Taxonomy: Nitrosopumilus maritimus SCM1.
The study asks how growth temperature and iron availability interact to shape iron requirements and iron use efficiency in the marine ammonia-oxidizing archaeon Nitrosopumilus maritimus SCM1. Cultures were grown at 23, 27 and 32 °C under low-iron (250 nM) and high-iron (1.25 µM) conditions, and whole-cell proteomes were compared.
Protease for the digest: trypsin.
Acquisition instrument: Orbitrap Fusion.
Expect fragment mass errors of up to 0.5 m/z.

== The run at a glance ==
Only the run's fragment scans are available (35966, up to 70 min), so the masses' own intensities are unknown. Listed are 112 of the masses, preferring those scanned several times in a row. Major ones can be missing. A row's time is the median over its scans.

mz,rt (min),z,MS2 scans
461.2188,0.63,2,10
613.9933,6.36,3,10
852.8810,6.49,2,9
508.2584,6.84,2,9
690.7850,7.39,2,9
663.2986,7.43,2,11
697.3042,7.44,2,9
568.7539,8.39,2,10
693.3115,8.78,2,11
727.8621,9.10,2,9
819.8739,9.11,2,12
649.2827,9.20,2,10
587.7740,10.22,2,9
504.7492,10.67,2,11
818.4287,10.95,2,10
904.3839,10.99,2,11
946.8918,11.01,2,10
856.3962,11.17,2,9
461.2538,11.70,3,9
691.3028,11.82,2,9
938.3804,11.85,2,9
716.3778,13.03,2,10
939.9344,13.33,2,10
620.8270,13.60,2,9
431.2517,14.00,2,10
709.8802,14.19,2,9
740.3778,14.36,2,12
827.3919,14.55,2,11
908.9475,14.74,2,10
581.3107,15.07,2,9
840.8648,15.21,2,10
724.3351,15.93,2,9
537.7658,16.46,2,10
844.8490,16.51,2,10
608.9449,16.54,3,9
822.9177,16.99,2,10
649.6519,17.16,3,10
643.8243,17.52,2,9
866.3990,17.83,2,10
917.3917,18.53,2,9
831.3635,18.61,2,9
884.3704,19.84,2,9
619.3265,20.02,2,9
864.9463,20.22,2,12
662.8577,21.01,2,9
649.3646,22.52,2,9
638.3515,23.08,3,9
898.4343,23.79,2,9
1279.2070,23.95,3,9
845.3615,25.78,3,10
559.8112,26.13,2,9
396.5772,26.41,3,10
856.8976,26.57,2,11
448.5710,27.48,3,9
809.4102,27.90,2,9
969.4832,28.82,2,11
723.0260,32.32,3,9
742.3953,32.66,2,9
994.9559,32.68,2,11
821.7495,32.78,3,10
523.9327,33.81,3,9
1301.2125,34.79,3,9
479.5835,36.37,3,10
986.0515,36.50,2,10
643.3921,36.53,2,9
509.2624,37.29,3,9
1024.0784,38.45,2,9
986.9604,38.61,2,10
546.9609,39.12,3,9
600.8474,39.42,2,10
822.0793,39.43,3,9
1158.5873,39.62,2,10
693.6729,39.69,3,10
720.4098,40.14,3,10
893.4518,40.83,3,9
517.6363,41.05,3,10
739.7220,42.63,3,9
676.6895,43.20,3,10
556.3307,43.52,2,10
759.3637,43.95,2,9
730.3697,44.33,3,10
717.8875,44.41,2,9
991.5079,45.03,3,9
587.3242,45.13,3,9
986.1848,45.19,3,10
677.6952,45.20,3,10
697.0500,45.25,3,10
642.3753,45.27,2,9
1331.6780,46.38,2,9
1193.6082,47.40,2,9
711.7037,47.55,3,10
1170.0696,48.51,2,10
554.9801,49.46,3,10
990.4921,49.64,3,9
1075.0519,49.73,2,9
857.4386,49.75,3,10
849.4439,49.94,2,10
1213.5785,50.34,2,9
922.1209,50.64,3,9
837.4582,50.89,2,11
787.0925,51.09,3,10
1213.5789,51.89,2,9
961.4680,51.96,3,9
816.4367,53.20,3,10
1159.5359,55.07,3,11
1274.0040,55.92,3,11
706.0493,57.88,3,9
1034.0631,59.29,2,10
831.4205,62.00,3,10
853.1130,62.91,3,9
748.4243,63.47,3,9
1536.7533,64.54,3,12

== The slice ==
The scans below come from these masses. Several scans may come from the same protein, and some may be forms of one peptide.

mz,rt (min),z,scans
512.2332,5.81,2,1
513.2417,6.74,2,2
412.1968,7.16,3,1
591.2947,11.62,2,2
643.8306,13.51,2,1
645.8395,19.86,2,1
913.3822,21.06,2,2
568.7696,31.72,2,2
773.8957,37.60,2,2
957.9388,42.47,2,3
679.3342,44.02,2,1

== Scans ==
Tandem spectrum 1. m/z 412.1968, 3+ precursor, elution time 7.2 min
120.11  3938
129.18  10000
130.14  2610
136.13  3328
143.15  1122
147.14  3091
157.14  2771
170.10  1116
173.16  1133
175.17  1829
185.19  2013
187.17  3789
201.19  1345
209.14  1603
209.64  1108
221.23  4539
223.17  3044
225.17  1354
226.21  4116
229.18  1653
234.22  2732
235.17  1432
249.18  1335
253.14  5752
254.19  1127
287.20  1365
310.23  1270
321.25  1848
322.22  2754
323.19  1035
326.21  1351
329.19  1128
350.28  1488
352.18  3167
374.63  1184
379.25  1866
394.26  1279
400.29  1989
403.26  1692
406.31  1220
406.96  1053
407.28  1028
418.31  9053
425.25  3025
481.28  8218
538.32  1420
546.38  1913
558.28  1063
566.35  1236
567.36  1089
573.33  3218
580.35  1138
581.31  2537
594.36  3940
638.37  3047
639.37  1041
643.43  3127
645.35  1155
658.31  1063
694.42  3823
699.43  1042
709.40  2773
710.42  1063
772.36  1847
Potential peptides:
1) TFTINHDSGDK	90%
Assignments:
* 129.18 = y1-H2O
* 221.23 = a2
* 120.11 = imm F
* 147.14 = y1
* 322.22 = a3
* 772.36 = y7
* 350.28 = b3
* 249.18 = b2
* 658.31 = y6

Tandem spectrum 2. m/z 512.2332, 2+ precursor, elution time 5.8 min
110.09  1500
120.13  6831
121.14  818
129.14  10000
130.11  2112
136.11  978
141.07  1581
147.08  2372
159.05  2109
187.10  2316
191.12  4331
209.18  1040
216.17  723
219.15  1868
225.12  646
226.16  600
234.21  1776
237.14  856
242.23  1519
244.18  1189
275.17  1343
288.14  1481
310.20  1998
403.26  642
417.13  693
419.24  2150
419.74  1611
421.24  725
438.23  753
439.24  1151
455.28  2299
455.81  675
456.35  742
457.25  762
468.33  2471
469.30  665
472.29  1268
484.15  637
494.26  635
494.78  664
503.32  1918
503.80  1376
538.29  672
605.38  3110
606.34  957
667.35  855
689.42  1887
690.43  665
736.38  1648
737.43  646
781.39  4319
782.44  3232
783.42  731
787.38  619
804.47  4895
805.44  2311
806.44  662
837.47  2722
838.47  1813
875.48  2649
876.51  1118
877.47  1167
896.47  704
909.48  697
Potential peptides:
1) GETMHSFSK	99%
Assignments:
* 129.14 = y1-H2O
* 120.13 = imm F
* 605.38 = y5
* 837.47 = y7
* 468.33 = y4
* 147.08 = y1
* 187.10 = b2
* 419.24 = b4
* 159.05 = a2
* 503.32 = precursor-H2O(2+)
* 838.47 = y7 13C
* 234.21 = y2
* 736.38 = y6
* 110.09 = imm H
* 288.14 = b3
* 877.47 = b8
* 439.24 = b8(2+)
* 606.34 = y5 13C
* 216.17 = y2-H2O
* 538.29 = b5-H2O
* 469.30 = y4 13C
* 737.43 = y6 13C

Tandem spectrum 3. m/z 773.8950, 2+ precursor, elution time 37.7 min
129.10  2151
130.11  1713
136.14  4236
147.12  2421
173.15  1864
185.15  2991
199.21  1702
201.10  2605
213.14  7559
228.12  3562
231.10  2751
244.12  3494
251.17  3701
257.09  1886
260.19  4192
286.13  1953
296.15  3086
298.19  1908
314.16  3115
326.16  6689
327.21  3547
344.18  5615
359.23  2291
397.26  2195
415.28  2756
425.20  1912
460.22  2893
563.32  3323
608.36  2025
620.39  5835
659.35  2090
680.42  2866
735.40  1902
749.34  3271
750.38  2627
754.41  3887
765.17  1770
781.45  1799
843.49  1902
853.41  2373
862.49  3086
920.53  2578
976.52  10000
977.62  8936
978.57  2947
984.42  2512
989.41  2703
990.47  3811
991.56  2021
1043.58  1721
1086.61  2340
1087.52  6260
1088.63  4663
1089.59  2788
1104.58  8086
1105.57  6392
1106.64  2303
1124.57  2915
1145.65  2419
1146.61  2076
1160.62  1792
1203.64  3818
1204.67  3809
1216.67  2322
Potential peptides:
1) ETLVQNLEGGMDIK	99%
Assignments:
* 976.52 = y9
* 1104.58 = y10
* 213.14 = b2-H2O
* 326.16 = b3-H2O
* 1105.57 = y10 13C
* 620.39 = y6
* 344.18 = b3
* 260.19 = y2
* 1203.64 = y11
* 563.32 = y5
* 749.34 = y7
* 862.49 = y8
* 415.28 = a4
* 231.10 = b2
* 984.42 = b9
* 147.12 = y1
* 129.10 = y1-H2O
* 425.20 = b4-H2O
* 781.45 = b7-NH3
* 765.17 = precursor-H2O(2+)

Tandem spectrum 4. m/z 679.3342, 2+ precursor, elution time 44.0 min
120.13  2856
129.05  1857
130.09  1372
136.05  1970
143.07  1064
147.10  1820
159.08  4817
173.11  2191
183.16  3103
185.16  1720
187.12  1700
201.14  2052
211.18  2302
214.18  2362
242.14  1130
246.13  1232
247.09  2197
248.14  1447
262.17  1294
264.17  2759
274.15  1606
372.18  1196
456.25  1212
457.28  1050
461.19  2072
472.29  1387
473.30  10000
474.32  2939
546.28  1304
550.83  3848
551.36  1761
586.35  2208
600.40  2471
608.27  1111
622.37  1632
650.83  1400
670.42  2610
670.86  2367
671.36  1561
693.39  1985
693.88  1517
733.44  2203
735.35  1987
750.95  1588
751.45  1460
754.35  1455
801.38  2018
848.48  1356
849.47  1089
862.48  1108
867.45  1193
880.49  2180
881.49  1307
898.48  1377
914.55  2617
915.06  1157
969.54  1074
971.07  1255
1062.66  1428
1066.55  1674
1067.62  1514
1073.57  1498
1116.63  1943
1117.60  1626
Potential peptides:
1) QYWFFIPNDK	99%
Assignments:
* 473.30 = y4
* 159.08 = imm W
* 474.32 = y4 13C
* 120.13 = imm F
* 264.17 = a2
* 670.42 = precursor-H2O(2+)
* 586.35 = y5
* 733.44 = y6
* 880.49 = y7
* 461.19 = b3-NH3
* 136.05 = imm Y
* 129.05 = y1-H2O
* 147.10 = y1
* 1066.55 = y8
* 274.15 = b2-H2O
* 754.35 = b5-H2O
* 881.49 = y7 13C
* 262.17 = y2
* 456.25 = y4-NH3
* 867.45 = b6-H2O
* 608.27 = b4-NH3
* 862.48 = y7-H2O

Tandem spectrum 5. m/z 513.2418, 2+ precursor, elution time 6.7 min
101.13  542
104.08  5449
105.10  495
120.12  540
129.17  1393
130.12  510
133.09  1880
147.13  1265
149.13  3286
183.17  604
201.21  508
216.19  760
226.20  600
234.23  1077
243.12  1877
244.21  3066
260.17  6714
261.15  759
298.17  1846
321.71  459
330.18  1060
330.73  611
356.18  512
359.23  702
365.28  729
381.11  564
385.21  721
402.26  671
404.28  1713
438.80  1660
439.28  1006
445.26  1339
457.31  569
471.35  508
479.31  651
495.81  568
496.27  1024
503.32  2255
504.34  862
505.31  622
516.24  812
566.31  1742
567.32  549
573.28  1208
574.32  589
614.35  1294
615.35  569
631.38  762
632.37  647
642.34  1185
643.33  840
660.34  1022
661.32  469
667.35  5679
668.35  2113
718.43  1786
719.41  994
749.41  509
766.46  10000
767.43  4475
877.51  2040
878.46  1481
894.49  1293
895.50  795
Potential peptides:
1) MQVTSNMSK	99%
Assignments:
* 766.46 = y7
* 260.17 = b2
* 667.35 = y6
* 767.43 = y7 13C
* 668.35 = y6 13C
* 877.51 = y8-NH3
* 243.12 = b2-NH3
* 566.31 = y5
* 438.80 = y8-H2O(2+)
* 878.46 = y8-NH3 13C
* 129.17 = y1-H2O
* 894.49 = y8
* 147.13 = y1
* 234.23 = y2
* 895.50 = y8 13C
* 216.19 = y2-H2O
* 365.28 = y3
* 359.23 = b3
* 479.31 = y4
* 567.32 = y5 13C
* 749.41 = y7-NH3
* 661.32 = b6

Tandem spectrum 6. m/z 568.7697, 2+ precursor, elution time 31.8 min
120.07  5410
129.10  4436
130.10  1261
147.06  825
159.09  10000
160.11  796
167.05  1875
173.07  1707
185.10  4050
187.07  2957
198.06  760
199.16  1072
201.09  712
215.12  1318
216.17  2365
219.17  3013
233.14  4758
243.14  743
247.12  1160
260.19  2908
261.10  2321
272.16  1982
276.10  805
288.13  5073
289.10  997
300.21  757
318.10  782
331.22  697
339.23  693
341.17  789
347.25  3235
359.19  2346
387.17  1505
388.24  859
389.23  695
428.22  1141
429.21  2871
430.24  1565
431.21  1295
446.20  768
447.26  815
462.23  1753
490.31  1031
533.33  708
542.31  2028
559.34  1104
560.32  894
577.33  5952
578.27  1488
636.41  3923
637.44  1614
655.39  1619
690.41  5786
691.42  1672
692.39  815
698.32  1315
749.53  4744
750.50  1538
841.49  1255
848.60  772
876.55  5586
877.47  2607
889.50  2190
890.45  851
Potential peptides:
1) EMWIDDSKL	99%
Assignments:
* 159.09 = imm W
* 577.33 = y5
* 690.41 = y6
* 876.55 = y7
* 233.14 = a2
* 347.25 = y3
* 260.19 = y2
* 429.21 = b3-H2O
* 261.10 = b2
* 542.31 = b4-H2O
* 462.23 = y4
* 691.42 = y6 13C
* 578.27 = y5 13C
* 559.34 = y5-H2O
* 447.26 = b3
* 243.14 = b2-H2O

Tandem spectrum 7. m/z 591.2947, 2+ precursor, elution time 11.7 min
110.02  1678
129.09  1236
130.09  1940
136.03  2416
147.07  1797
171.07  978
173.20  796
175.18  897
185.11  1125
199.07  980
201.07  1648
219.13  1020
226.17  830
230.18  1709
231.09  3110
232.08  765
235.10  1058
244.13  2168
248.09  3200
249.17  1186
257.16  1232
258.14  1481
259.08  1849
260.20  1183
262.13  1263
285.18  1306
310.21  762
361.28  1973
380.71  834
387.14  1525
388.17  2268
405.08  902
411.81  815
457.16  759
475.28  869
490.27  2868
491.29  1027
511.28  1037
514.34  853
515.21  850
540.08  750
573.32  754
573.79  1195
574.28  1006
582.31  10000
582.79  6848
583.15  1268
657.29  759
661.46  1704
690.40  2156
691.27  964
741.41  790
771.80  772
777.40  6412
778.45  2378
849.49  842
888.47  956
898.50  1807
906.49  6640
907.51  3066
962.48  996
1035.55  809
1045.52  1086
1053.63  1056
Potential peptides:
1) QFESTVEVSR	99%
Assignments:
* 582.31 = precursor-H2O(2+)
* 906.49 = y8
* 777.40 = y7
* 248.09 = a2
* 907.51 = y8 13C
* 490.27 = y4
* 778.45 = y7 13C
* 388.17 = b3-NH3
* 244.13 = y2-H2O
* 690.40 = y6
* 361.28 = y3
* 259.08 = b2-NH3
* 387.14 = b3-H2O
* 258.14 = b2-H2O
* 262.13 = y2
* 1053.63 = y9
* 491.29 = y4 13C
* 691.27 = y6 13C
* 888.47 = y8-H2O
* 405.08 = b3
* 175.18 = y1
* 475.28 = b4-NH3
* 1035.55 = y9-H2O

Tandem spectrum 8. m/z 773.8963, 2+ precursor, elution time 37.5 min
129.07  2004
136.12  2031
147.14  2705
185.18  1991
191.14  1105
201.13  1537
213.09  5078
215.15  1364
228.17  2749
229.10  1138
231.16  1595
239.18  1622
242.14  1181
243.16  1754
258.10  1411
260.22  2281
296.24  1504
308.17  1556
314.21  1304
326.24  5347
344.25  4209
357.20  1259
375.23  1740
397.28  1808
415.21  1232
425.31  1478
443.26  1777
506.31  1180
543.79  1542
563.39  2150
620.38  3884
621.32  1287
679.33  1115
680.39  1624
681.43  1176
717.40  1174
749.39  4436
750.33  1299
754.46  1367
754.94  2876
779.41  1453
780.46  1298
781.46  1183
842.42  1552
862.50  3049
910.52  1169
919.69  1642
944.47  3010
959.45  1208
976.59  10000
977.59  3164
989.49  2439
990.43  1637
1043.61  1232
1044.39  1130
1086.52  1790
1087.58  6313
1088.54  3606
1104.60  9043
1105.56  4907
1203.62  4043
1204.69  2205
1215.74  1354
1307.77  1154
The same precursor as scan 3 and at about the same time. Recurring here: that scan's y2, y5, y6, y7, y8, y9, y10 and y11.
Potential peptides:
1) ETLVQNLEGGMDIK	99%
Assignments:
* 976.59 = y9
* 1104.60 = y10
* 1087.58 = y10-NH3
* 326.24 = b3-H2O
* 213.09 = b2-H2O
* 1105.56 = y10 13C
* 749.39 = y7
* 344.25 = b3
* 1203.62 = y11
* 620.38 = y6
* 1088.54 = y10-NH3 13C
* 977.59 = y9 13C
* 862.50 = y8
* 147.14 = y1
* 260.22 = y2
* 1204.69 = y11 13C
* 563.39 = y5
* 129.07 = y1-H2O
* 443.26 = b4
* 375.23 = y3 or y7(2+)
* 231.16 = b2
* 425.31 = b4-H2O
* 750.33 = y7 13C
* 621.32 = y6 13C
* 415.21 = a4
* 506.31 = y4
* 910.52 = b8-NH3

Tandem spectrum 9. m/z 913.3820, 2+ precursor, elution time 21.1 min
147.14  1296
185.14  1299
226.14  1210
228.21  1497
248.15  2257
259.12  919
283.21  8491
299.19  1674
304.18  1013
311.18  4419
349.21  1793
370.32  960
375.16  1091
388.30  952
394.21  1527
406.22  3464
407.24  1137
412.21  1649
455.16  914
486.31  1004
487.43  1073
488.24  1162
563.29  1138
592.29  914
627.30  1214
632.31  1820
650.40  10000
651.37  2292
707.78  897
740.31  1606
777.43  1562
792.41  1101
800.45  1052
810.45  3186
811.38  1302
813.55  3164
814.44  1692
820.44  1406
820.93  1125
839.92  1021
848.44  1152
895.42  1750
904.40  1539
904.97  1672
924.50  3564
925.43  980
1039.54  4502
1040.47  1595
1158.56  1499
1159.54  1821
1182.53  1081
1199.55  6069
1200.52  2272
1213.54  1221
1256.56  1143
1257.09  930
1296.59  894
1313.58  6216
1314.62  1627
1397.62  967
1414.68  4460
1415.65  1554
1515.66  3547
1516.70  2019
Potential peptides:
1) YFTTNC[Carbamidomethyl]DNC[Carbamidomethyl]PFGTTK	99%
Assignments:
* 650.40 = y6
* 283.21 = a2
* 1313.58 = y11
* 1199.55 = y10
* 1039.54 = y9
* 1414.68 = y12
* 311.18 = b2
* 924.50 = y8
* 1515.66 = y13
* 406.22 = y4
* 810.45 = y7
* 651.37 = y6 13C
* 1200.52 = y10 13C
* 248.15 = y2
* 1516.70 = y13 13C
* 632.31 = y6-H2O
* 349.21 = y3
* 412.21 = b3
* 1314.62 = y11 13C
* 1040.47 = y9 13C
* 1415.65 = y12 13C
* 904.40 = precursor-H2O(2+)
* 394.21 = b3-H2O
* 811.38 = y7 13C
* 147.14 = y1
* 627.30 = b5
* 1256.56 = b10-NH3
* 407.24 = y4 13C
* 792.41 = y7-H2O
* 1182.53 = y10-NH3
* 925.43 = y8 13C
* 1397.62 = y12-NH3
* 388.30 = y4-H2O
* 707.78 = y12(2+)

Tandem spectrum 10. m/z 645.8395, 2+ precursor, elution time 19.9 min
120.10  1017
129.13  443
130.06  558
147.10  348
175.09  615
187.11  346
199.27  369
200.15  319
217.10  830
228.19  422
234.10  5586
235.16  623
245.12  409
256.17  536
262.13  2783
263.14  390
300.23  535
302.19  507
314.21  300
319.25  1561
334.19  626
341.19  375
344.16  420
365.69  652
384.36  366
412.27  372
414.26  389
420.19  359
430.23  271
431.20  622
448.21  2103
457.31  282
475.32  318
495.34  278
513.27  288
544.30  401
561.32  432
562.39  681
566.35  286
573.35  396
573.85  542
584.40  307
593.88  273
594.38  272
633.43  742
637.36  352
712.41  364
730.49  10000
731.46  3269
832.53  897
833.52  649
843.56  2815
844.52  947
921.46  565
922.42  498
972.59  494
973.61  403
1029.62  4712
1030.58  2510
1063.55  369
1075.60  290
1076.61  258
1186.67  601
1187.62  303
Potential peptides:
1) NFGELPASGVTAK	99%
Assignments:
* 730.49 = y8
* 234.10 = a2
* 1029.62 = y11
* 731.46 = y8 13C
* 843.56 = y9
* 262.13 = b2
* 1030.58 = y11 13C
* 448.21 = b4
* 319.25 = y3 or b3
* 120.10 = imm F
* 844.52 = y9 13C
* 633.43 = y7
* 562.39 = y6
* 431.20 = b4-NH3
* 130.06 = y1-NH3
* 129.13 = y1-H2O
* 561.32 = b5
* 245.12 = b2-NH3
* 420.19 = a4
* 147.10 = y1
* 475.32 = y5
* 457.31 = y5-H2O
* 430.23 = b4-H2O

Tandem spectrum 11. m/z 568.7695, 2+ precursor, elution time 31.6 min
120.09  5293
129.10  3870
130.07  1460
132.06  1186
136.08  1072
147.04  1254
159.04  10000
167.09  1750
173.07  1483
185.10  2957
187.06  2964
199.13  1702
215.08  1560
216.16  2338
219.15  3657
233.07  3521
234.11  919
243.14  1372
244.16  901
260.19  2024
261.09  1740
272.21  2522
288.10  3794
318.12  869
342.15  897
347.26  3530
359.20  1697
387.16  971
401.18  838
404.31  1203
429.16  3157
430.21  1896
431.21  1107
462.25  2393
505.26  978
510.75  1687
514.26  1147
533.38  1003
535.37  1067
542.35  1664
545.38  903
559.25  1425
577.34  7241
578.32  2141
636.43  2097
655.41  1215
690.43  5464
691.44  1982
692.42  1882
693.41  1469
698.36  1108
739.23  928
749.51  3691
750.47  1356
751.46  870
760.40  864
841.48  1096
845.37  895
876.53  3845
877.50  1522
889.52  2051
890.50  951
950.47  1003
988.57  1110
The same precursor as scan 6 and at about the same time. Shared peaks include that scan's b2, y2, y3, y4, y5, y6 and y7.
Potential peptides:
1) EMWIDDSKL	99%
Assignments:
* 159.04 = imm W
* 577.34 = y5
* 690.43 = y6
* 876.53 = y7
* 347.26 = y3
* 233.07 = a2
* 429.16 = b3-H2O
* 462.25 = y4
* 578.32 = y5 13C
* 260.19 = y2
* 691.44 = y6 13C
* 261.09 = b2
* 542.35 = b4-H2O
* 877.50 = y7 13C
* 243.14 = b2-H2O
* 132.06 = y1

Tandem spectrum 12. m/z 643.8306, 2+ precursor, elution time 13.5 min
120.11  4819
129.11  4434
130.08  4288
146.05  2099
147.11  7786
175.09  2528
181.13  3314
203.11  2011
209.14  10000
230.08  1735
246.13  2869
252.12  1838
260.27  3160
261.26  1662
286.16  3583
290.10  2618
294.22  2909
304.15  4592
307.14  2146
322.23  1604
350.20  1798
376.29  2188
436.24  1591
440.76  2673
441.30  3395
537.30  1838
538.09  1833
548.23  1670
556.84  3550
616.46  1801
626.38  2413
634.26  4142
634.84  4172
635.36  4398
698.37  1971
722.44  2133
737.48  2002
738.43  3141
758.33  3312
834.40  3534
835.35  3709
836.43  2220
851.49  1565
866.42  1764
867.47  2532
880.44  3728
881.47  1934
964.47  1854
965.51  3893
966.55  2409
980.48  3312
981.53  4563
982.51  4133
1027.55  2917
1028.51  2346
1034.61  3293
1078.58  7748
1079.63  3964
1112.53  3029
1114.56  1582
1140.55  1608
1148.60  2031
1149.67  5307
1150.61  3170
Potential peptides:
1) HALNESNNFLK	99%
Assignments:
* 209.14 = b2
* 147.11 = y1
* 1078.58 = y9
* 1149.67 = y10
* 120.11 = imm F
* 304.15 = b3-H2O
* 129.11 = y1-H2O
* 635.36 = y5
* 634.84 = precursor-H2O(2+)
* 1079.63 = y9 13C
* 965.51 = y8
* 880.44 = b8
* 181.13 = a2
* 1150.61 = y10 13C
* 260.27 = y2
* 1027.55 = b9
* 294.22 = a3
* 440.76 = b8(2+)
* 966.55 = y8 13C
* 1028.51 = b9 13C
* 722.44 = y6
* 881.47 = b8 13C
* 537.30 = a5
* 548.23 = b5-NH3
* 1140.55 = b10
* 322.23 = b3
* 436.24 = b4
* 851.49 = y7

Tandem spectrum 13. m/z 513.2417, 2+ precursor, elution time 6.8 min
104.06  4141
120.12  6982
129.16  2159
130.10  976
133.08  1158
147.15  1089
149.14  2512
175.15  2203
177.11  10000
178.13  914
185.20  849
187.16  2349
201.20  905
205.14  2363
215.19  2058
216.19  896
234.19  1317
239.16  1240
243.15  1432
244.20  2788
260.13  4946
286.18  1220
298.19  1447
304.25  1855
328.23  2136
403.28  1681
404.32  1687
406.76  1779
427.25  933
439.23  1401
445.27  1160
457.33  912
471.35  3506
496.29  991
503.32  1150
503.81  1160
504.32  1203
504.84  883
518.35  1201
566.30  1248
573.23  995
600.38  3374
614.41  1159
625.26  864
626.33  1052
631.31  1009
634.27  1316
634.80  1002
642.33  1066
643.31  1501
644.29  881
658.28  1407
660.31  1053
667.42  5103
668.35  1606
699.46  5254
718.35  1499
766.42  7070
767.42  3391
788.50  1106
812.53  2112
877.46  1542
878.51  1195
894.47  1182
Same precursor as scan 5 and at about the same time. The peaks in common include that scan's b2, y1, y2, y5, y6, y7 and y8.
Potential peptides:
1) MQVTSNMSK	99%
Assignments:
* 766.42 = y7
* 667.42 = y6
* 260.13 = b2
* 767.42 = y7 13C
* 129.16 = y1-H2O
* 668.35 = y6 13C
* 877.46 = y8-NH3
* 643.31 = b6-H2O
* 243.15 = b2-NH3
* 234.19 = y2
* 566.30 = y5
* 504.32 = precursor-H2O(2+)
* 894.47 = y8
* 147.15 = y1

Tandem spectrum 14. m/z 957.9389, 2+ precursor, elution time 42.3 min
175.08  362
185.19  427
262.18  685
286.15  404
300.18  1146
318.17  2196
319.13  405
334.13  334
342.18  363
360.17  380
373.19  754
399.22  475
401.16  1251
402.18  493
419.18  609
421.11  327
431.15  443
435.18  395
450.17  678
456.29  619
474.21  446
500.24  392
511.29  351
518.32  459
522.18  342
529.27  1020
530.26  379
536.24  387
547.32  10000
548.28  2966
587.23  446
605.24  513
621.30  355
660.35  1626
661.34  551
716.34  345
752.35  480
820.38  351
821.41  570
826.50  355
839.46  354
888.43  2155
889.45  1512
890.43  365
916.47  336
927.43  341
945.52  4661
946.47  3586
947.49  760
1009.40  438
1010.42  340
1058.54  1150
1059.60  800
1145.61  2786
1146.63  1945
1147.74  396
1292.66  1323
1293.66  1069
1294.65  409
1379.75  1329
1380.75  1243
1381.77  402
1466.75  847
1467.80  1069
Potential peptides:
1) TTDMSSFSLGPMLPGMDK	99%
Assignments:
* 547.32 = y5
* 945.52 = y9
* 946.47 = y9 13C
* 548.28 = y5 13C
* 1145.61 = y11
* 318.17 = b3
* 888.43 = y8
* 1146.63 = y11 13C
* 660.35 = y6
* 889.45 = y8 13C
* 1379.75 = y13
* 1292.66 = y12
* 1380.75 = y13 13C
* 1058.54 = y10
* 300.18 = b3-H2O
* 1293.66 = y12 13C
* 529.27 = y5-H2O
* 1466.75 = y14
* 1059.60 = y10 13C
* 262.18 = y2
* 450.17 = y4
* 661.34 = y6 13C
* 605.24 = b6-H2O
* 752.35 = b7-H2O
* 518.32 = b5-H2O
* 431.15 = b4-H2O
* 1009.40 = b10-H2O
* 185.19 = b2-H2O
* 536.24 = b5
* 175.08 = a2
* 839.46 = b8-H2O
* 927.43 = y9-H2O
* 1010.42 = b10-H2O 13C

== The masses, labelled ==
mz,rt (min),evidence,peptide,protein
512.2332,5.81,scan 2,GETMHSFSK,CARDB domain-containing protein (A9A510)
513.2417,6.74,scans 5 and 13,MQVTSNMSK,Uncharacterized protein (A9A3G4)
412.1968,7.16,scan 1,TFTINHDSGDK,Uncharacterized protein (A9A3G4)
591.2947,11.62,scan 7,QFESTVEVSR,Uncharacterized protein (A9A4I1)
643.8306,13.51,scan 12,HALNESNNFLK,Uncharacterized protein (A9A3G4)
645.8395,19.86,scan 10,NFGELPASGVTAK,Uncharacterized protein (A9A4I1)
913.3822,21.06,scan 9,YFTTNC[Carbamidomethyl]DNC[Carbamidomethyl]PFGTTK,Uncharacterized protein (A9A3G4)
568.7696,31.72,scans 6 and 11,EMWIDDSKL,Uncharacterized protein (A9A4I1)
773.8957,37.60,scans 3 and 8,ETLVQNLEGGMDIK,CARDB domain-containing protein (A9A510)
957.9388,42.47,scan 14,TTDMSSFSLGPMLPGMDK,Uncharacterized protein (A9A4I1)
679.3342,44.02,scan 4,QYWFFIPNDK,Uncharacterized protein (A9A4I1)

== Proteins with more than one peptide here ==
- Scans 1, 5, 9, 12 and 13: 4 peptides of Uncharacterized protein (Nmar_1000, A9A3G4). These scans cover residues 175-185, 260-274, 366-374 and 416-426 of its 436 residues.
- Scans 2, 3 and 8: 2 peptides of CARDB domain-containing protein (Nmar_0019, A9A510). These scans cover residues 23-36 and 196-204 of its 314 residues.
- Scans 4, 6, 7, 10, 11 and 14: 5 peptides of Uncharacterized protein (Nmar_1063, A9A4I1). These scans cover residues 32-41, 77-89, 104-131 and 176-184 of its 184 residues.